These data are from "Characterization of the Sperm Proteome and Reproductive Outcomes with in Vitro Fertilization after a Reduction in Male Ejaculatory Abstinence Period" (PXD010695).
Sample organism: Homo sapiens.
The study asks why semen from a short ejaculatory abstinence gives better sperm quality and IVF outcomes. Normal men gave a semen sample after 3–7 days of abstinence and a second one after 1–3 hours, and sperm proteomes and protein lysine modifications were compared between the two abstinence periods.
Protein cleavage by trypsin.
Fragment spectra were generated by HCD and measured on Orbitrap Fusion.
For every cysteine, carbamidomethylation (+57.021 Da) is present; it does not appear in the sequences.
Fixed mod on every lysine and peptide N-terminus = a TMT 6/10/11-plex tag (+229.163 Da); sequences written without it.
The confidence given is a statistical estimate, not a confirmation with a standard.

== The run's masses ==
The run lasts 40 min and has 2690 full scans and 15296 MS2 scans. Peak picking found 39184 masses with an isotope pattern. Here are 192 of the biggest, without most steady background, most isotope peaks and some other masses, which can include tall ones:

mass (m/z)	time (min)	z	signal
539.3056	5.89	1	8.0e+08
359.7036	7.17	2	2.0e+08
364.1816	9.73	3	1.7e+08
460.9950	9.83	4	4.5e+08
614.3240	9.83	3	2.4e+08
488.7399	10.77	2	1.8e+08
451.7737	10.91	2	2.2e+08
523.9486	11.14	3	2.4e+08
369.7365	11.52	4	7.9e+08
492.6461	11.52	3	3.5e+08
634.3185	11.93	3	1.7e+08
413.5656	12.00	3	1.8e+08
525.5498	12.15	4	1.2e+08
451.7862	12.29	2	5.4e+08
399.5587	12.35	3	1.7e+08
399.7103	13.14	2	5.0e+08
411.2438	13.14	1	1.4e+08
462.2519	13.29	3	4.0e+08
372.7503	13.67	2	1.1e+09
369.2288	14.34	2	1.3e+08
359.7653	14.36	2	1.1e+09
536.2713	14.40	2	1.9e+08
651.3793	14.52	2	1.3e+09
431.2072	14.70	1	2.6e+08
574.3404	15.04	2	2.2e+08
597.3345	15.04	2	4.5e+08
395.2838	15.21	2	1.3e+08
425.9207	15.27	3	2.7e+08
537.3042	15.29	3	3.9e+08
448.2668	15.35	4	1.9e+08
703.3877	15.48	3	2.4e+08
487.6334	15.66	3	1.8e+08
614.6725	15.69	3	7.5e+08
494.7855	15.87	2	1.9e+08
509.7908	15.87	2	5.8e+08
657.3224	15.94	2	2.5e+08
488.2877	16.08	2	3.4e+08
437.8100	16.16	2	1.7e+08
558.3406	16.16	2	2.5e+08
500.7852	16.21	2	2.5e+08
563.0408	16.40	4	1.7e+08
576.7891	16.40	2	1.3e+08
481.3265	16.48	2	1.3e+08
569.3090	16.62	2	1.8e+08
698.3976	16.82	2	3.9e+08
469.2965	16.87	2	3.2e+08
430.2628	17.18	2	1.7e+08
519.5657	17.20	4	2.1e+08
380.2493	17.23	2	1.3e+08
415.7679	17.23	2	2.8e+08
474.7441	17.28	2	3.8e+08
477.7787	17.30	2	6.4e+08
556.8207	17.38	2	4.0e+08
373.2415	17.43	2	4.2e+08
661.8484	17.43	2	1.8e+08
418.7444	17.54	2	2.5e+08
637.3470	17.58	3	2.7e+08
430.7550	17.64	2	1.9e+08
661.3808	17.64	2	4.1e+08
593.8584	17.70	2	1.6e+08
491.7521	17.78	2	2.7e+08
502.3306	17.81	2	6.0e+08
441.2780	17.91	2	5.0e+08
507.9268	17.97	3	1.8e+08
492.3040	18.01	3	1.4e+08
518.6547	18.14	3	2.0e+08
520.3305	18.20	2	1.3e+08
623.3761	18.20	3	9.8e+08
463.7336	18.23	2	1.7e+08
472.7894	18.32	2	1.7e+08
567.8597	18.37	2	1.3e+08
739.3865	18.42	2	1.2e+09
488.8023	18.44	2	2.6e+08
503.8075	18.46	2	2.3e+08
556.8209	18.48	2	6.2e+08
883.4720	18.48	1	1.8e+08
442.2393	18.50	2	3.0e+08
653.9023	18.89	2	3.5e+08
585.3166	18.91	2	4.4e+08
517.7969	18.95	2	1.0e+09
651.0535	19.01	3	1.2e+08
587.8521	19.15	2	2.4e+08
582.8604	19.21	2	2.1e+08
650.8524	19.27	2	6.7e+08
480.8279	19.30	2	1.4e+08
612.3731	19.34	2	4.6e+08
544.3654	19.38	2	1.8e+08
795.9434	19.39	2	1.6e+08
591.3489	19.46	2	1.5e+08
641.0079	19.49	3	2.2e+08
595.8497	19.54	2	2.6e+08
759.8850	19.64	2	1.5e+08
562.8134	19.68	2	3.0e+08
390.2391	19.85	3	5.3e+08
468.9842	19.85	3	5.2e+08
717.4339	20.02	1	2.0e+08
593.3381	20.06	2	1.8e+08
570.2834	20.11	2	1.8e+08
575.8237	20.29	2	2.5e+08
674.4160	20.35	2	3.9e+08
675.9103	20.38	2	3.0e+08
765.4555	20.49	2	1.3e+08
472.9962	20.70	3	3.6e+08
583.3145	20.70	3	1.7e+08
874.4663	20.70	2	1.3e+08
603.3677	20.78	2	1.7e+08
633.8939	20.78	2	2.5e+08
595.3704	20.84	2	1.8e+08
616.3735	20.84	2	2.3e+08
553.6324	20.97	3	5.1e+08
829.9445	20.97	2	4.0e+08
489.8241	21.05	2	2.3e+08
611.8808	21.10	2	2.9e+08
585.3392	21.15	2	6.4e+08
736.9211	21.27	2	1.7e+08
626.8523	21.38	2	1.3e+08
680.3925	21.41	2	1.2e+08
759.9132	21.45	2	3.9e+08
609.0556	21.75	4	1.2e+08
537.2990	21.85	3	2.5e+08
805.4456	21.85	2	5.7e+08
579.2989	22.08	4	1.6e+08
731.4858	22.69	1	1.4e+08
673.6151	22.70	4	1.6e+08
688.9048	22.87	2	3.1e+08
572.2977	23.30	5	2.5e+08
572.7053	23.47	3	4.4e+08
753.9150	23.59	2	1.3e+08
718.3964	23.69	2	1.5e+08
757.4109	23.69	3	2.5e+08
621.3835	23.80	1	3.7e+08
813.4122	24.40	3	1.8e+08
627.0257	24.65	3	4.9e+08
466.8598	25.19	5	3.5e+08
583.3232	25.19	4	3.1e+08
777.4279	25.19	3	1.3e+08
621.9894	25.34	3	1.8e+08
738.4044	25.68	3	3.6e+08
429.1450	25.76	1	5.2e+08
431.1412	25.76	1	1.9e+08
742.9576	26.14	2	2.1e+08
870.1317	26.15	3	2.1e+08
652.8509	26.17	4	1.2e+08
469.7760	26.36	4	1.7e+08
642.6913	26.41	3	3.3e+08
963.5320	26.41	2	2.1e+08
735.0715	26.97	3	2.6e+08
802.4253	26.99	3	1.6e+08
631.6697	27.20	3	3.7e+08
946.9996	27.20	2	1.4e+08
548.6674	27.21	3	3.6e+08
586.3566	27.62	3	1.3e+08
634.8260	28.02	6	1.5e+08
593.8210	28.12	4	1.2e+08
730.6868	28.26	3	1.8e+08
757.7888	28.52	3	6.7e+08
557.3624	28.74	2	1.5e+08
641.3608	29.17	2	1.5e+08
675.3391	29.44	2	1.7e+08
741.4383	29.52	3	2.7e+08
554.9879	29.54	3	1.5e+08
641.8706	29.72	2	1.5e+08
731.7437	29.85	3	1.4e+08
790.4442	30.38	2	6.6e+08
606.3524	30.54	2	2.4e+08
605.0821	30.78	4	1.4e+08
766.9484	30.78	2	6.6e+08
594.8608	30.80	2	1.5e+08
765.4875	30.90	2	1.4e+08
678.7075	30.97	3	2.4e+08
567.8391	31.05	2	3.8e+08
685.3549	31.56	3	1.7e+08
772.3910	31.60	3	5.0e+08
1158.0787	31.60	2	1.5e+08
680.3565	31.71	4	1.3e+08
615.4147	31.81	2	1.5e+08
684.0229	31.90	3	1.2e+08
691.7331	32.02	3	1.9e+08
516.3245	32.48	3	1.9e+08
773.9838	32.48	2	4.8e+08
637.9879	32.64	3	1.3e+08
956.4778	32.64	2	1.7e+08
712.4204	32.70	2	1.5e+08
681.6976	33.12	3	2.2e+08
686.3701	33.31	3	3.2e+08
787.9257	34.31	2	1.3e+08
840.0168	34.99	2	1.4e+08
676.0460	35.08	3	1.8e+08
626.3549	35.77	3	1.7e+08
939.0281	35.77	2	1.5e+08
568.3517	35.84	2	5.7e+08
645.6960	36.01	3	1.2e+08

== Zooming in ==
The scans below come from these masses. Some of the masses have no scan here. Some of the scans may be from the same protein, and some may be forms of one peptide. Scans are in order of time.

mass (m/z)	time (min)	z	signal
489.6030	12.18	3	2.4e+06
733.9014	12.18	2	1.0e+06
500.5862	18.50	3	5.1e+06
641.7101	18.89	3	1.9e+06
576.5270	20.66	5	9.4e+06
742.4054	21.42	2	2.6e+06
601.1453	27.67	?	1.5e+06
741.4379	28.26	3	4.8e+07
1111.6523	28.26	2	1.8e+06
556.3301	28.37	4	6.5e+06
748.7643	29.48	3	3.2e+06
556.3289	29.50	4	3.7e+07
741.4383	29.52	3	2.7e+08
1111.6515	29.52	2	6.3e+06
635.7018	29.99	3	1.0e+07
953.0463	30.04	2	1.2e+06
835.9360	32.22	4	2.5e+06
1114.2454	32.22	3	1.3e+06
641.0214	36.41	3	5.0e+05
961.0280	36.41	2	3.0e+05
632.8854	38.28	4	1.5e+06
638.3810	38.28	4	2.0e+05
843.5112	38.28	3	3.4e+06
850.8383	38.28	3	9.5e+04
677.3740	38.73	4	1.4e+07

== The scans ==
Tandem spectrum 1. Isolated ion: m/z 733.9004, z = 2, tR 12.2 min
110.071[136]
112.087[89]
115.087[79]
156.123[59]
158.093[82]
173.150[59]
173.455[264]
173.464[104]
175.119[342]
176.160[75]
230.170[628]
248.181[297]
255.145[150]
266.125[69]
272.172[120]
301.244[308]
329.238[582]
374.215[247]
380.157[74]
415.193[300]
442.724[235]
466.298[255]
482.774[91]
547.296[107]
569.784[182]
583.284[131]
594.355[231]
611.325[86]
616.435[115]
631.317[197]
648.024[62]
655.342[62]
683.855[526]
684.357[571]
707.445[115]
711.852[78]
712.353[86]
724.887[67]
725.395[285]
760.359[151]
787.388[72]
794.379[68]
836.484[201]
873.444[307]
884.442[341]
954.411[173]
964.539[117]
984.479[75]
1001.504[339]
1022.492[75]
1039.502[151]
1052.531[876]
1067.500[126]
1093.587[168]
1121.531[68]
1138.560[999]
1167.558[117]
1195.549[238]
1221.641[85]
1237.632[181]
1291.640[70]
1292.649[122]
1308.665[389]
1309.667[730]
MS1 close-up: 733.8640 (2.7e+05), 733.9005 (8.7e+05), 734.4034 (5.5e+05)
Explained peaks: y1 +R 175.12, y3 +QA 374.22, y5 +QE 631.32, y6 +E 760.36, y7 +L 873.44, y8 +Q 1001.50, y9 +H 1138.56, y9^2 569.78, b1 +V 329.24, b2 +H 466.30, b3 +Q 594.36, b4 +L 707.45, b5 +E 836.48, b6 +Q 964.54, b6^2 482.77, b7 +E 1093.59, b7^2 547.30, b8 +Q 1221.64, b8^2 611.33, y1-17 158.09, y8-17 984.48, y9-17 1121.53, a1 301.24, internal HQ 266.13, immonium H 110.07, immonium R-17 112.09, tag ion 230.17
Possible sequences:
  VHQLEQEQAR 99%

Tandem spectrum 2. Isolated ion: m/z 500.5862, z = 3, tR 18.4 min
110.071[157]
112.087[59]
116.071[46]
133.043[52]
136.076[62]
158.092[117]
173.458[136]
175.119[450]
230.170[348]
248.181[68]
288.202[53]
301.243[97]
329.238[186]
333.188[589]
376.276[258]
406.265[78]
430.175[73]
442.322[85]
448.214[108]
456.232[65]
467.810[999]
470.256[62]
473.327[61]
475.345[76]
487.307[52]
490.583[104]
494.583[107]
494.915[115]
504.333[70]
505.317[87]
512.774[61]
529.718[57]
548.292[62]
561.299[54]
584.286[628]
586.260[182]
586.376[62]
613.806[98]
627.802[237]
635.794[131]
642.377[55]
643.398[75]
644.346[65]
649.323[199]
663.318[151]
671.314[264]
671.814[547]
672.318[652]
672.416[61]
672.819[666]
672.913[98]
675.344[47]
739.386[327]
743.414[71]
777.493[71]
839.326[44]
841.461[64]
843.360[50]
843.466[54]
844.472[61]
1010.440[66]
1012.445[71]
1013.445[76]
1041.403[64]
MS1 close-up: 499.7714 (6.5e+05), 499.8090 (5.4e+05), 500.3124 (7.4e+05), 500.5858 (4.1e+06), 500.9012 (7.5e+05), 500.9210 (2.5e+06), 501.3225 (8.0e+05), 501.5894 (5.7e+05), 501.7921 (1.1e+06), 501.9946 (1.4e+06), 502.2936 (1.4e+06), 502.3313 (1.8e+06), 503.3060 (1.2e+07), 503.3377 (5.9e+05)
Explained peaks: no ion series assigned
Possible sequences: unidentified

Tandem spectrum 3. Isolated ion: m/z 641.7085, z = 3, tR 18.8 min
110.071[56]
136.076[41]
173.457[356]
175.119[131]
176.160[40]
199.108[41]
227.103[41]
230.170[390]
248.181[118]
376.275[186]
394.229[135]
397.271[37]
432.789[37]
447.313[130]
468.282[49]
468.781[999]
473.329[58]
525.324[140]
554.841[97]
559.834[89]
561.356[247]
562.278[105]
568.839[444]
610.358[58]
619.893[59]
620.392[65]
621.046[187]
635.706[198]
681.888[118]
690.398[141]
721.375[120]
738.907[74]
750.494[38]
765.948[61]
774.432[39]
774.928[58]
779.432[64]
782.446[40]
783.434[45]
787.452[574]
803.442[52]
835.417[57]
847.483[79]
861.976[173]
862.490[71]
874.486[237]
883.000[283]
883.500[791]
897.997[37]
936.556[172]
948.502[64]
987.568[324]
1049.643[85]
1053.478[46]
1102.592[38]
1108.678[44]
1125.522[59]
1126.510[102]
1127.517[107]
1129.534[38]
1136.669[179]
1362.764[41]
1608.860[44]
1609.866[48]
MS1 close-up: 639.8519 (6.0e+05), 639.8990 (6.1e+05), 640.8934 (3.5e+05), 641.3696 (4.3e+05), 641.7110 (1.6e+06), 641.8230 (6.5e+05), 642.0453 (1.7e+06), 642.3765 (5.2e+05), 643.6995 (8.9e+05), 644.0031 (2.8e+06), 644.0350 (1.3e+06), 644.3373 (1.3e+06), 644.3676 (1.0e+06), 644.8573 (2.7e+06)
Explained peaks: y1 +K 376.28, y2 +A 447.31, y3 +N 561.36, y4 +E 690.40, y5 +P 787.45, y5^2 394.23, y6 +S 874.49, y7 +L 987.57, y8 +D 1102.59, y10^2 +KA 765.95, b2 +YK 750.49, b4 +AD 936.56, b4^2 468.78, b5 +L 1049.64, b5^2 525.32, b6 +S 1136.67, b6^2 568.84, b8 +PE 1362.76, b8^2 681.89, b9^2 +N 738.91, b10^2 +A 774.43, b6-18^2 559.83, a6 1108.68, prec-18^3 635.71, internal PE-28 199.11, internal PE 227.10, immonium Y 136.08, tag ion 230.17, b10^2 isotope 774.93
Possible sequences:
  YKADLSPENAK 99%
Apparently also in the isolation window: FTQDNLCR [z=2] - y1 175.12, y4 562.28, b4 721.38, b5 835.42, b6 948.50

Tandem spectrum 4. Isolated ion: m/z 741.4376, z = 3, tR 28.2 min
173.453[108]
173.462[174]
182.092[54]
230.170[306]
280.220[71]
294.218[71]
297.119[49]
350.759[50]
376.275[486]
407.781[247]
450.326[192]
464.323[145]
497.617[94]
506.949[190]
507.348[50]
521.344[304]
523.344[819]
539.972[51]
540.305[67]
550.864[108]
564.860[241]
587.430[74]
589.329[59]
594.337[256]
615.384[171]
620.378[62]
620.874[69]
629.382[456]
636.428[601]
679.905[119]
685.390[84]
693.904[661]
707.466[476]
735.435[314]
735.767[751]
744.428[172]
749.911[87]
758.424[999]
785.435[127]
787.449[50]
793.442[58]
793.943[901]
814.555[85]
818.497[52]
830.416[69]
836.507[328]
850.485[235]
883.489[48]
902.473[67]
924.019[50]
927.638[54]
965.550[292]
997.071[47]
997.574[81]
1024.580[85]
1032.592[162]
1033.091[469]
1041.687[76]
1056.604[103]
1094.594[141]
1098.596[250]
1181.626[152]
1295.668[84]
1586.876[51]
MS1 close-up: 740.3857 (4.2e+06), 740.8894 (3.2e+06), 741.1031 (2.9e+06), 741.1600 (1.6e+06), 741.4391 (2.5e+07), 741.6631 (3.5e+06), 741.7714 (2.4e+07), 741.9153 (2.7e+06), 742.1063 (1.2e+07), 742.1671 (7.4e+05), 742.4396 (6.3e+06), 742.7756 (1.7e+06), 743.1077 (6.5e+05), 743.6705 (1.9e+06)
Explained peaks: y1 +K 376.28, y2 +F 523.34, y3 +L 636.43, y4 +A 707.47, y5 +E 836.51, y6 +E 965.55, y7 +E 1094.59, y8 +S 1181.63, y9 +N 1295.67, b1 +K 587.43, b1^2 294.22, b2^2 +I 350.76, b3 +N 814.56, b3^2 407.78, b4 +L 927.64, b4^2 464.32, b5 +N 1041.69, b5^2 521.34, b6^2 +S 564.86, b7^2 +E 629.38, b8^2 +E 693.90, b9^2 +E 758.42, b10 +A 1586.88, b10^2 793.94, b11^2 +L 850.49, b12^2 +F 924.02, y5-18 818.50, b7-18^2 620.38, b7-17^2 620.87, b8-17^2 685.39, b9-17^2 749.91, b10-17^2 785.44, prec-18^3 735.44, prec-17^3 735.77, tag ion 230.17
Possible sequences:
  KINLNSEEEALFK 99%

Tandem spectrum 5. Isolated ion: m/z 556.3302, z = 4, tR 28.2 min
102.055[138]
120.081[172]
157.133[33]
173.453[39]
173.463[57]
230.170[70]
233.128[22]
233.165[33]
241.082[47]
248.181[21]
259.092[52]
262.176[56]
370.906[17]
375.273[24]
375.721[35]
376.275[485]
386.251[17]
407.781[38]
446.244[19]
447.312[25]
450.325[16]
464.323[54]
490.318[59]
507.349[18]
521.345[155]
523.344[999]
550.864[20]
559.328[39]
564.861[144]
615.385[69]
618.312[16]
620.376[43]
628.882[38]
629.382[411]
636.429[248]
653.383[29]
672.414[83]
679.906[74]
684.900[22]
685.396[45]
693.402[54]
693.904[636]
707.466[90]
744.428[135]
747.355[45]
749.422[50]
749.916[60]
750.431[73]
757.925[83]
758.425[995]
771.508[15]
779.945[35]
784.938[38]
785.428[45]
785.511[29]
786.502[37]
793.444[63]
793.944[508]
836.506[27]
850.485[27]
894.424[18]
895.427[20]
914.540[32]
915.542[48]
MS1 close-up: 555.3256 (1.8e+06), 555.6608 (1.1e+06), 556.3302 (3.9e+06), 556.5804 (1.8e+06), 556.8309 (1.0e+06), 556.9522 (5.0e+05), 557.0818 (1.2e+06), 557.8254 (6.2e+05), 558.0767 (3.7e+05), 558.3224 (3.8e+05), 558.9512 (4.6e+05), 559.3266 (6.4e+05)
Same neutral mass as scan 4, at another charge and at about the same time. Recurring here: that scan's b9^2, b10^2, b11^2, y1, y2, y3, y4 and y5.
Explained peaks: y1 +K 376.28, y2 +F 523.34, y2^2 262.18, y3 +L 636.43, y4 +A 707.47, y5 +E 836.51, b3^2 +KIN 407.78, b4^2 +L 464.32, b5^2 +N 521.35, b6^2 +S 564.86, b7^2 +E 629.38, b8^2 +E 693.90, b9^2 +E 758.43, b10^2 +A 793.94, b11^2 +L 850.49, b7-18^2 620.38, b8-18^2 684.90, b8-17^2 685.40, b9-18^2 749.42, b9-17^2 749.92, b10-18^2 784.94, b10-17^2 785.43, internal EE-18 241.08, internal EE 259.09, immonium E 102.06, immonium F 120.08, tag ion 230.17
Possible sequences:
  KINLNSEEEALFK 99%

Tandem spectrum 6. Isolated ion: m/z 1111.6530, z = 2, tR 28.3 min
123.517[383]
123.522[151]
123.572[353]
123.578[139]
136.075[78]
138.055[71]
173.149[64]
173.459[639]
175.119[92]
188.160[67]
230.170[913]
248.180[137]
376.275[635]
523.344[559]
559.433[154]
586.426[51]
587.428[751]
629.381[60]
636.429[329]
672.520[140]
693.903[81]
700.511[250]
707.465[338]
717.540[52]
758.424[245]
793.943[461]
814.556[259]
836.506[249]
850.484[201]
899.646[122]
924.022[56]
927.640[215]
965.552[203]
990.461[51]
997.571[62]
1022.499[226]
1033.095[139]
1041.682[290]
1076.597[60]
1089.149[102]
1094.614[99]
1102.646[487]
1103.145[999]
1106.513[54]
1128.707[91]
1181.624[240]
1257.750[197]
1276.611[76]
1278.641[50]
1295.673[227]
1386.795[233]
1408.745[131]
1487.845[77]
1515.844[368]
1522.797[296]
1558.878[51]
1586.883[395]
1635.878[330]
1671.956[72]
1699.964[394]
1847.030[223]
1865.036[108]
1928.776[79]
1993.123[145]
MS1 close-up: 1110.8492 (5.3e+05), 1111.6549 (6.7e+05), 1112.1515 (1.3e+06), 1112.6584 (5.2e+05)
The same neutral mass as scan 5, at another charge and at about the same time. Shared peaks include scan 5's b9^2, b10^2, b11^2, y1, y2, y3, y4 and y5.
Explained peaks: y1 +K 376.28, y2 +F 523.34, y3 +L 636.43, y4 +A 707.47, y5 +E 836.51, y6 +E 965.55, y8 +SE 1181.62, y9 +N 1295.67, y10 +L 1408.75, y11 +N 1522.80, y12 +I 1635.88, b1 +K 587.43, b2 +I 700.51, b3 +N 814.56, b4 +L 927.64, b5 +N 1041.68, b6 +S 1128.71, b7 +E 1257.75, b7^2 629.38, b8 +E 1386.80, b8^2 693.90, b9 +E 1515.84, b9^2 758.42, b10 +A 1586.88, b10^2 793.94, b11 +L 1699.96, b11^2 850.48, b12 +F 1847.03, b12^2 924.02, y9-17 1278.64, a1 559.43, a2 672.52, a4 899.65, a9 1487.85, a10 1558.88, prec-18^2 1102.65, prec-17^2 1103.15, tag ion 230.17
Possible sequences:
  KINLNSEEEALFK 99%

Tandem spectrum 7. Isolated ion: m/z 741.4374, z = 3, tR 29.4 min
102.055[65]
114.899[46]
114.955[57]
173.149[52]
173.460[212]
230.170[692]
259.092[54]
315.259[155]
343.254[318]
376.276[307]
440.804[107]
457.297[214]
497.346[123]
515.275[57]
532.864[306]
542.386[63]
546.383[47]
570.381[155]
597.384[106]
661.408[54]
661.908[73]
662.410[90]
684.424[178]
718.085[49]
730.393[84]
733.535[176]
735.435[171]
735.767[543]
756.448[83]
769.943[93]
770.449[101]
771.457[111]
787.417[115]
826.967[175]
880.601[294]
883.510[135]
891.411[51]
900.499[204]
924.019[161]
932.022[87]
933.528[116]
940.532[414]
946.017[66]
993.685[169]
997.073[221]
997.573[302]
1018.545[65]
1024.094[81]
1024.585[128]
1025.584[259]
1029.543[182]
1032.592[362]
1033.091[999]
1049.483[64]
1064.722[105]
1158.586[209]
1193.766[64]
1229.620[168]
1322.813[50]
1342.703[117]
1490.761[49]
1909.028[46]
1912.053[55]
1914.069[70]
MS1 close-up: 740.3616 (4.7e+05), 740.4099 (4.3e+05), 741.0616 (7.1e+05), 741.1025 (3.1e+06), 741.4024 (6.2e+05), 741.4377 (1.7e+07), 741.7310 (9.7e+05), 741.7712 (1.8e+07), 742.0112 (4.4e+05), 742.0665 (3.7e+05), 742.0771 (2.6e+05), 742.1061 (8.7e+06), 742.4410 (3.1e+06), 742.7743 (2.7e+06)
Explained peaks: y1 +K 376.28, y2 +K 733.54, y3 +F 880.60, y3^2 440.80, y4 +L 993.69, y4^2 497.35, y5 +A 1064.72, y5^2 532.86, y6 +E 1193.77, y6^2 597.38, y7 +E 1322.81, y7^2 661.91, y9^2 +SE 769.94, y10^2 +N 826.97, y11^2 +L 883.51, y12^2 +N 940.53, b1 +I 343.25, b2 +N 457.30, b3 +L 570.38, b4 +N 684.42, b5 +S 771.46, b6 +E 900.50, b7 +E 1029.54, b8 +E 1158.59, b9 +A 1229.62, b10 +L 1342.70, b12^2 +FK 924.02, y12-17^2 932.02, a1 315.26, a3 542.39, prec-18^3 735.44, prec-17^3 735.77, internal EE 259.09, immonium E 102.06, tag ion 230.17, y7^2 isotope 662.41, y9^2 isotope 770.45
Possible sequences:
  INLNSEEEALFKK 99%

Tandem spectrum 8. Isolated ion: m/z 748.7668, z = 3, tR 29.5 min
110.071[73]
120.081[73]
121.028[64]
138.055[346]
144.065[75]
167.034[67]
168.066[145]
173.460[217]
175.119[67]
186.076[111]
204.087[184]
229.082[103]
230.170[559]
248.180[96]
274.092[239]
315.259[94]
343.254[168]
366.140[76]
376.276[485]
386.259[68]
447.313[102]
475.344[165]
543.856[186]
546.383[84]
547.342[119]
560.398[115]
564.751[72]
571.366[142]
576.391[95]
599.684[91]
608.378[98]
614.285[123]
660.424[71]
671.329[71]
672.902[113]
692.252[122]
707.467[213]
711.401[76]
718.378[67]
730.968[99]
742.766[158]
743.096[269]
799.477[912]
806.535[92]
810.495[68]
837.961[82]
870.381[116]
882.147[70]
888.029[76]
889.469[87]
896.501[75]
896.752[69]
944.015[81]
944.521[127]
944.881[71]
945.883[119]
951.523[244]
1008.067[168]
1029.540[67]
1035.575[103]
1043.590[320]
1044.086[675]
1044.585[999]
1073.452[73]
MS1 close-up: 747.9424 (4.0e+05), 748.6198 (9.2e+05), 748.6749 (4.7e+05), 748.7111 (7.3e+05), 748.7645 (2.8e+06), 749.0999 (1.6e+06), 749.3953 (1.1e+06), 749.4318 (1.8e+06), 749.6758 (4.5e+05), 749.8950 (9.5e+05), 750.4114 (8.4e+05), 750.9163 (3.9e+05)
Explained peaks: y1 +K 376.28, y6^2 608.38, y7^2 +E 672.90, y10^2 +NSE 837.96, y12^2 +NL 951.52, b1 +I 343.25, b7 1029.54, a1 315.26, prec-18^3 742.77, prec-17^3 743.10, immonium F 120.08, tag ion 230.17
Possible sequences:
  INLNSEEEALFKK + a sodium ion in place of a proton (+21.982 Da) (site open) 40%

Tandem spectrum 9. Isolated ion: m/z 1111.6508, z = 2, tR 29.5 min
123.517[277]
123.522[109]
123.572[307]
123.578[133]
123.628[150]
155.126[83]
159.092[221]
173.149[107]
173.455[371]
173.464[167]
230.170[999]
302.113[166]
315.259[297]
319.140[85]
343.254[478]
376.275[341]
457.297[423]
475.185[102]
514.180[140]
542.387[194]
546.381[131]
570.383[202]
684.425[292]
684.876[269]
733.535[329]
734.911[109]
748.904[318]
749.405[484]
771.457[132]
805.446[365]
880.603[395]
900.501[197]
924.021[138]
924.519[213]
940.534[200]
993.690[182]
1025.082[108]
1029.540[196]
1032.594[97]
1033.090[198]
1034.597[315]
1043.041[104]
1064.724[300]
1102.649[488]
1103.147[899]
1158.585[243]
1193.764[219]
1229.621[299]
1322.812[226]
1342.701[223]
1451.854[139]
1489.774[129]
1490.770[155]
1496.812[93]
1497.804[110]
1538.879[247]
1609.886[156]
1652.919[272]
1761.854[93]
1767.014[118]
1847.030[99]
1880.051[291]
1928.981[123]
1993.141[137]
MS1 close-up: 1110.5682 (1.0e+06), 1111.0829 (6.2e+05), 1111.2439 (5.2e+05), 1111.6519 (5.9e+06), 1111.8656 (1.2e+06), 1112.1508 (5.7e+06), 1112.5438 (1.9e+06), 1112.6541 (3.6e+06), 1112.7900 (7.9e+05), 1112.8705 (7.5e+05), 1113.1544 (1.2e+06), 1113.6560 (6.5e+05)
The same neutral mass as scan 7, in a different charge state and at about the same time. The peaks in common include that scan's y1, y2, y3, y4, y5, y6, y7 and y12^2.
Explained peaks: y1 +K 376.28, y2 +K 733.54, y3 +F 880.60, y4 +L 993.69, y5 +A 1064.72, y6 +E 1193.76, y7 +E 1322.81, y8 +E 1451.85, y9 +S 1538.88, y10 +N 1652.92, y12 +NL 1880.05, y12^2 940.53, b1 +I 343.25, b2 +N 457.30, b3 +L 570.38, b4 +N 684.43, b5 +S 771.46, b6 +E 900.50, b7 +E 1029.54, b8 +E 1158.59, b9 +A 1229.62, b10 +L 1342.70, b11 +F 1489.77, b12 +K 1847.03, b12^2 924.02, a1 315.26, a3 542.39, prec-18^2 1102.65, prec-17^2 1103.15, tag ion 230.17, b12^2 isotope 924.52, b11 isotope 1490.77
Possible sequences:
  INLNSEEEALFKK 99%

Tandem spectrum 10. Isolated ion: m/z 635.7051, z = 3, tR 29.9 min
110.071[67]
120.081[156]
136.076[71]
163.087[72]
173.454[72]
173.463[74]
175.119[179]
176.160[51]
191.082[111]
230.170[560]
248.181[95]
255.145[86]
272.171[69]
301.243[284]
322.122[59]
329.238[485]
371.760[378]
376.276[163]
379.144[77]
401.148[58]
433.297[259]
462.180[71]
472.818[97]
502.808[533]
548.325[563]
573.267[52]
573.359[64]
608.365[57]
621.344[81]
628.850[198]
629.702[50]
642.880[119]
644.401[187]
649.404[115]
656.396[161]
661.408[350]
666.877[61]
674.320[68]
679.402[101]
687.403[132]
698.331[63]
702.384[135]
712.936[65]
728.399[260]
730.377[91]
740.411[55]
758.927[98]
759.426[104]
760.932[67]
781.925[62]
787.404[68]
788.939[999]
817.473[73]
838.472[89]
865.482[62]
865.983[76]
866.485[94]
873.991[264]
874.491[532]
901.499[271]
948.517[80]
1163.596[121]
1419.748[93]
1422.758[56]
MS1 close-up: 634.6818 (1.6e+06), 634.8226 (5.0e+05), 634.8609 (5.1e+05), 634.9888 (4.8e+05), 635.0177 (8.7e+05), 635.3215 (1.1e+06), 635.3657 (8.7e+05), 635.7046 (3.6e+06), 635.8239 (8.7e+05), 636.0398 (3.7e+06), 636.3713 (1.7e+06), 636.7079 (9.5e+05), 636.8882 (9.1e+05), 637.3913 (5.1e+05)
Explained peaks: y1 +R 175.12, y2 +P 272.17, y4^2 +KL 371.76, y6^2 +FD 502.81, y9^2 +NVD 666.88, y10^2 +F 740.41, y11^2 +P 788.94, b1 +V 329.24, b3 +PF 573.36, b4 +N 687.40, b6 +VD 901.50, b8 +FD 1163.60, b9^2 +K 760.93, b10^2 +L 817.47, y2-17 255.15, a1 301.24, prec-18^3 629.70, internal PFNVD 573.27, immonium F 120.08, tag ion 230.17
Possible sequences:
  VPFNVDFDKLPR 99%

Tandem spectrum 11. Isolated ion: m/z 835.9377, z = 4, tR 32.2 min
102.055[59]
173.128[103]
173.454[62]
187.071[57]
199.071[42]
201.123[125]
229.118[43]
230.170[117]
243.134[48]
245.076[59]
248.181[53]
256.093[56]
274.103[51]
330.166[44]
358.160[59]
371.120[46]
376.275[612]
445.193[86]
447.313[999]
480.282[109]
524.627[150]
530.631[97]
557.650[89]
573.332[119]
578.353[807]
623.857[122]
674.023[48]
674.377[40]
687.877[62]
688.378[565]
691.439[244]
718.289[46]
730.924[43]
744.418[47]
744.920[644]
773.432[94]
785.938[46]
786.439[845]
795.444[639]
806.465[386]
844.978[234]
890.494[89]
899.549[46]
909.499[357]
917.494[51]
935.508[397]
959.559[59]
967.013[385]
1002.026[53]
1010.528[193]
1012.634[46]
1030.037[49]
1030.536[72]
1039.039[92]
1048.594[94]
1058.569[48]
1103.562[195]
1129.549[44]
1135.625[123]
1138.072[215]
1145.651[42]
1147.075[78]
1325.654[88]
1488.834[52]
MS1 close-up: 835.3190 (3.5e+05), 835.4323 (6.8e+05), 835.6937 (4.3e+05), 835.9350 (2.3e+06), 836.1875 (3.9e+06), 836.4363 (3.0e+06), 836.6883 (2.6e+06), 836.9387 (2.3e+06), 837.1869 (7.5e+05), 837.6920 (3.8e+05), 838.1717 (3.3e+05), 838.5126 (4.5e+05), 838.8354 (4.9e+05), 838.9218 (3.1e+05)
Explained peaks: y1 +K 376.28, y2 +A 447.31, y3 +M 578.35, y4 +L 691.44, y5 +D 806.47, y6 +E 935.51, y7 +L 1048.59, y8 +S 1135.63, b4 959.56, b4^2 480.28, b6 +SV 1145.65, b6^2 573.33, b7^2 +T 623.86, b8^2 +E 688.38, b9 +L 1488.83, b9^2 744.92, b10^2 +T 795.44, b11^2 +V 844.98, b12^2 +E 909.50, b13^2 +D 967.01, b14^2 +S 1010.53, b15^2 +G 1039.04, b16^2 +E 1103.56, b17^2 +S 1147.08, b20^2 +LED 1325.65, y6-18 917.49, b10-18^2 786.44, b15-18^2 1030.04, b17-18^2 1138.07, internal VT-28 173.13, internal GE 187.07, internal VT 201.12, internal VE 229.12, internal EL 243.13, internal ED 245.08, internal SGE-18 256.09, internal SGE 274.10, internal VTE 330.17, internal LED 358.16, internal TVED 445.19, immonium E 102.06, tag ion 230.17, b15-18^2 isotope 1030.54
Possible sequences:
  KQEDSVTELTVEDSGESLEDLMAK 99%

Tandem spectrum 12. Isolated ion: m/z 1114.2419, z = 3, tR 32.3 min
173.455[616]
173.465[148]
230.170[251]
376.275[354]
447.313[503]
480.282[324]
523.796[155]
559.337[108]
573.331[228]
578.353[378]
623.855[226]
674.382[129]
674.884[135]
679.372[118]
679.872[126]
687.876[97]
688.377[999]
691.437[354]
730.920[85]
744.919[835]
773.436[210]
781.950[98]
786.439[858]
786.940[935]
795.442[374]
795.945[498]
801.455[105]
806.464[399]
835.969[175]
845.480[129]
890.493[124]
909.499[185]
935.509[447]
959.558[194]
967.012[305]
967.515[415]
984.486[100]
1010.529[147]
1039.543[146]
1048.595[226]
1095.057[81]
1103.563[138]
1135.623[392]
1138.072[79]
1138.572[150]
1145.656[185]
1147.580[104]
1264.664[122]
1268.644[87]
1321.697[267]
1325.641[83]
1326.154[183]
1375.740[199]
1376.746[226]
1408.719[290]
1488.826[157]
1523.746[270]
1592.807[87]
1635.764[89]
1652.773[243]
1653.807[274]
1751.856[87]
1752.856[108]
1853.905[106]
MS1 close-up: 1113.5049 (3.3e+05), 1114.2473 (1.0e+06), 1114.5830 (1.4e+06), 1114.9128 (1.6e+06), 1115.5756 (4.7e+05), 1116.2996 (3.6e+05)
The same neutral mass as scan 11, in a different charge state and at about the same time. The peaks in common include that scan's y1, y2, y3, y4, y5, y6, y7 and y8.
Explained peaks: y1 +K 376.28, y2 +A 447.31, y3 +M 578.35, y4 +L 691.44, y5 +D 806.46, y6 +E 935.51, y7 +L 1048.60, y8 +S 1135.62, y9 +E 1264.66, y10 +G 1321.70, y11 +S 1408.72, y12 +D 1523.75, y14 +VE 1751.86, b4 959.56, b4^2 480.28, b5^2 +S 523.80, b6 +V 1145.66, b6^2 573.33, b7^2 +T 623.86, b8 +E 1375.74, b8^2 688.38, b9 +L 1488.83, b9^2 744.92, b10^2 +T 795.44, b12^2 +VE 909.50, b13^2 +D 967.01, b14^2 +S 1010.53, b16^2 +GE 1103.56, b20^2 1325.64, y13-17 1635.76, b8-18^2 679.37, b10-18^2 786.44, b11-18^2 835.97, b17-18^2 1138.07, b17-17^2 1138.57, tag ion 230.17, b8-18^2 isotope 679.87, b10-18^2 isotope 786.94, b10^2 isotope 795.95, b13^2 isotope 967.52, b20^2 isotope 1326.15, b8 isotope 1376.75, y14 isotope 1752.86
Possible sequences:
  KQEDSVTELTVEDSGESLEDLMAK 99%

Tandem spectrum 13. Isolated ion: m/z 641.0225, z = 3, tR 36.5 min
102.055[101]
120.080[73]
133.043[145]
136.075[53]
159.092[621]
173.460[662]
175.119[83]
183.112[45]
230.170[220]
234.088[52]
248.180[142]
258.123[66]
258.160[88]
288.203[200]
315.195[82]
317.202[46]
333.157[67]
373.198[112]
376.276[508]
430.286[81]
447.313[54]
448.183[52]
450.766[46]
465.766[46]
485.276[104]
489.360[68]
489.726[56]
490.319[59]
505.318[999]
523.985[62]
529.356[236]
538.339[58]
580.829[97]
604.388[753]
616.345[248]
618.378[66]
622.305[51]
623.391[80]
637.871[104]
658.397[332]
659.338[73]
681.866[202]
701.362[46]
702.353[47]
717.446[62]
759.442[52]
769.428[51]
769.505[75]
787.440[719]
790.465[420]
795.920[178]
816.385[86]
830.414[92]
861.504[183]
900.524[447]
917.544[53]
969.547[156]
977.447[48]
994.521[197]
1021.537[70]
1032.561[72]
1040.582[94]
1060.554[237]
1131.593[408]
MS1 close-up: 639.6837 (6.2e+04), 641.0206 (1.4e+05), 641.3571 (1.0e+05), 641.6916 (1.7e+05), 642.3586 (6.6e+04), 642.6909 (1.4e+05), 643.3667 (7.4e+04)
Explained peaks: y1 +K 376.28, y2 +E 505.32, y3 +V 604.39, y4 +W 790.47, y5 +A 861.50, y6 +C 1021.54, b1 +S 317.20, b2 +I 430.29, b3 +V 529.36, b4 +E 658.40, b5 +E 787.44, b6 +L 900.52, b7 +C 1060.55, b8 +A 1131.59, b5-18 769.43, a5 759.44, a7 1032.56, internal AW 258.12, immonium E 102.06, immonium C(cam) 133.04, immonium W 159.09, tag ion 230.17
Possible sequences:
  SIVEELCAWVEK 99%

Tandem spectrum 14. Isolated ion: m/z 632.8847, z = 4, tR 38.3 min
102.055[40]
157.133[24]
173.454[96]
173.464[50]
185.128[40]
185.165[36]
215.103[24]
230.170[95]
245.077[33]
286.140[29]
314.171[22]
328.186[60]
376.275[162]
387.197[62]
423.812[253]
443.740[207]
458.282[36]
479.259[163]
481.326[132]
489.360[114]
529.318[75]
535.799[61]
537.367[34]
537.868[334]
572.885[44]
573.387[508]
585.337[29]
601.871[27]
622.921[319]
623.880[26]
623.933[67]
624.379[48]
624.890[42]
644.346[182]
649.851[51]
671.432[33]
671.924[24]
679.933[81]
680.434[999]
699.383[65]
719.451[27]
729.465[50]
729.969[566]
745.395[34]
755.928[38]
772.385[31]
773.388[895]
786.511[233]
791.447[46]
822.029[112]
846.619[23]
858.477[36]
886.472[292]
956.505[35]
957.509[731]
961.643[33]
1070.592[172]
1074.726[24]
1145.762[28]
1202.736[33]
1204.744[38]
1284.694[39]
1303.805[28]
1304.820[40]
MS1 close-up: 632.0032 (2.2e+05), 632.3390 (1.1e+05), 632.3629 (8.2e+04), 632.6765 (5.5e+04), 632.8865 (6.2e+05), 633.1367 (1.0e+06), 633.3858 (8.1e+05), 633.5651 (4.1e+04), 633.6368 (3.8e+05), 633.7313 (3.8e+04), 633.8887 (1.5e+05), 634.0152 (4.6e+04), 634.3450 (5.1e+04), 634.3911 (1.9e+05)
Explained peaks: y1 +K 376.28, y2 +L 489.36, y3 +K 846.62, y3^2 423.81, y4 +D 961.64, y4^2 481.33, y5 +L 1074.73, y5^2 537.87, y6 +A 1145.76, y6^2 573.39, y7^2 +V 622.92, y8^2 +D 680.43, y9^2 +V 729.97, y10^2 +L 786.51, y11^2 +A 822.03, b2 +DL 458.28, b3 +A 529.32, b4 +D 644.35, b5 +E 773.39, b6 +L 886.47, b7 +A 957.51, b8 +L 1070.59, b10 +VD 1284.69, y8-18^2 671.43, y8-17^2 671.92, a5 745.40, a6 858.48, internal LA-28 157.13, internal LA 185.13, internal VD 215.10, internal DE 245.08, internal DVA 286.14, internal ELA 314.17, internal LVD 328.19, immonium E 102.06, tag ion 230.17
Possible sequences:
  DLADELALVDVALDKLK 99%

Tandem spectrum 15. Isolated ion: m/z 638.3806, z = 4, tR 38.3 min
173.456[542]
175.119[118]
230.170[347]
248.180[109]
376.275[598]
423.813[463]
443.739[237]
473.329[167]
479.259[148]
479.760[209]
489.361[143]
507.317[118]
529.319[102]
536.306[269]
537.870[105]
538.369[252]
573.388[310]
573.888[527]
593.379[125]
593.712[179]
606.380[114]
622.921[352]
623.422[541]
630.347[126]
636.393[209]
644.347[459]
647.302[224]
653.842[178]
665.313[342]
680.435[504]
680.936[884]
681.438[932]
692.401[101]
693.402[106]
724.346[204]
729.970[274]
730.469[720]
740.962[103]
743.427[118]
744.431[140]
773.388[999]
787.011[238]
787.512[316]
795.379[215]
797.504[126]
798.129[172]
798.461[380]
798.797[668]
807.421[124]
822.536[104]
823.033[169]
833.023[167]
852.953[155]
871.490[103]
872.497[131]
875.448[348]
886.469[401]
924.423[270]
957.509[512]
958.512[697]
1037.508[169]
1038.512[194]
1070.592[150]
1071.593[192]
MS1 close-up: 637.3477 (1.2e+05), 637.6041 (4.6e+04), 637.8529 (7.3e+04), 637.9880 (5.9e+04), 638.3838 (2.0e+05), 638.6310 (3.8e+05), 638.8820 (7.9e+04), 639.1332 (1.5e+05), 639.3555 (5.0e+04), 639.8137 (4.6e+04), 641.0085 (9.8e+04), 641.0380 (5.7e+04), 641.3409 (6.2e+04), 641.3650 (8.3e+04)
Against scan 14, the neutral mass is about 21.98 Da heavier. The peaks in common include that scan's b7, b8, y1, y2, y3^2, y5^2, y6^2 and y7^2. Moved by the same mass, divided by the ion's charge: that scan's y9^2 to 740.96, y10^2 to 797.50, y11^2 to 833.02.
Explained peaks: y1 +K 376.28, y2 +L 489.36, y3^2 +K 423.81, y5^2 +LD 537.87, y6^2 +A 573.39, y7^2 +V 622.92, y9^2 +VD(na) 740.96, y10^2 +L 797.50, y11^2 +A 833.02, y12^3 +L 593.38, y13^3 +E 636.39, b3 +DLA 529.32, b4 +D 644.35, b5 +E 773.39, b6 +L 886.47, b7 +A 957.51, b8 +L 1070.59, tag ion 230.17, y12^3 isotope 593.71, y7^2 isotope 623.42, b8 isotope 1071.59
Possible sequences:
  DLADELALVDVALDKLK, carrying a sodium ion in place of a proton (+21.982 Da) at an undetermined site 90%

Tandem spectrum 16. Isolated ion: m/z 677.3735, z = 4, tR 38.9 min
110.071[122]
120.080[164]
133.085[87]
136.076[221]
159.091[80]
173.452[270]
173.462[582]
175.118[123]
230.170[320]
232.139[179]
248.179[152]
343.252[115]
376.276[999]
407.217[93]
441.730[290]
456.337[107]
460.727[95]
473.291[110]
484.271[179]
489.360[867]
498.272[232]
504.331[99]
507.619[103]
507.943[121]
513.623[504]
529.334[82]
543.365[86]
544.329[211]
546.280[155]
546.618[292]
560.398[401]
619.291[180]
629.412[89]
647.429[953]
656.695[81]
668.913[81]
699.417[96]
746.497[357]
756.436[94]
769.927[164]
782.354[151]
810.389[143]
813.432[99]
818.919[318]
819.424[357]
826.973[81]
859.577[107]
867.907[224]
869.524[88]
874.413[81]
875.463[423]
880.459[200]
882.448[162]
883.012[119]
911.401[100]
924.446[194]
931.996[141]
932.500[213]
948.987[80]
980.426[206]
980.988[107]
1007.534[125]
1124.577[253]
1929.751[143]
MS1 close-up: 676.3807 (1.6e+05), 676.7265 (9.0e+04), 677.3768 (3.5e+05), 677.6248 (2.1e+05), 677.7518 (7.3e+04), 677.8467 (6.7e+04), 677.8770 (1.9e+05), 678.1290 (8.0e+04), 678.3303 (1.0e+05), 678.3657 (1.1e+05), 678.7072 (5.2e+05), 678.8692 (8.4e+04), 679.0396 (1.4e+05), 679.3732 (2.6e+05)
Explained peaks: no ion series assigned
Possible sequences: no peptide assigned

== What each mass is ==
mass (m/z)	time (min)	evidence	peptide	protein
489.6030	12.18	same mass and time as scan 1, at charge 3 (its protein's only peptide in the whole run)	VHQLEQEQAR	BSDC1 (rests on one peptide)
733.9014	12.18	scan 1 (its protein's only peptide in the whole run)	VHQLEQEQAR	BSDC1 (rests on one peptide)
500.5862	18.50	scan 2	unknown	-
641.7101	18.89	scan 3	YKADLSPENAK	RNF213
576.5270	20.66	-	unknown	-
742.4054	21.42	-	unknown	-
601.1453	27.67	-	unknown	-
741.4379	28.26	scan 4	KINLNSEEEALFK	LDHC
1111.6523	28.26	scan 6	KINLNSEEEALFK	LDHC
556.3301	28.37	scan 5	KINLNSEEEALFK	LDHC
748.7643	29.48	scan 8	INLNSEEEALFKK, carrying a sodium ion in place of a proton (+21.982 Da) at an undetermined site (only a guess)	LDHC, if the peptide is right
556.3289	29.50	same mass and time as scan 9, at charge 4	INLNSEEEALFKK	LDHC
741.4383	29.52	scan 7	INLNSEEEALFKK	LDHC
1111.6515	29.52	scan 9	INLNSEEEALFKK	LDHC
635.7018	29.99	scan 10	VPFNVDFDKLPR	RNF213
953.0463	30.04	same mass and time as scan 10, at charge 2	VPFNVDFDKLPR	RNF213
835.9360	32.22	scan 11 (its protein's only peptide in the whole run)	KQEDSVTELTVEDSGESLEDLMAK	UBA5 (rests on one peptide)
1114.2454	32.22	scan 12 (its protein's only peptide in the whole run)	KQEDSVTELTVEDSGESLEDLMAK	UBA5 (rests on one peptide)
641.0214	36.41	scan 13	SIVEELCAWVEK	RNF213
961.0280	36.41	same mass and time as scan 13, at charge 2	SIVEELCAWVEK	RNF213
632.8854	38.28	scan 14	DLADELALVDVALDKLK	LDHC
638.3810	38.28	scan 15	DLADELALVDVALDKLK + a sodium ion in place of a proton (+21.982 Da) (site open)	LDHC
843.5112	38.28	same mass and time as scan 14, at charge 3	DLADELALVDVALDKLK	LDHC
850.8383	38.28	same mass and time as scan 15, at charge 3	DLADELALVDVALDKLK and a sodium ion in place of a proton (+21.982 Da), position not fixed by the fragments	LDHC
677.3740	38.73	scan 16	unknown	-

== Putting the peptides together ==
- Scans 3, 10 and 13: 3 peptides of E3 ubiquitin-protein ligase RNF213 (RNF213, Q63HN8). These scans cover residues 2359-2370, 3186-3197 and 5105-5115 of its 5207 residues.
- Scans 4, 5, 6, 7, 9, 14 and 15: 3 peptides of L-lactate dehydrogenase C chain (LDHC, P07864). These scans cover residues 43-59 and 305-318 of its 332 residues. Scan 8 may belong here too.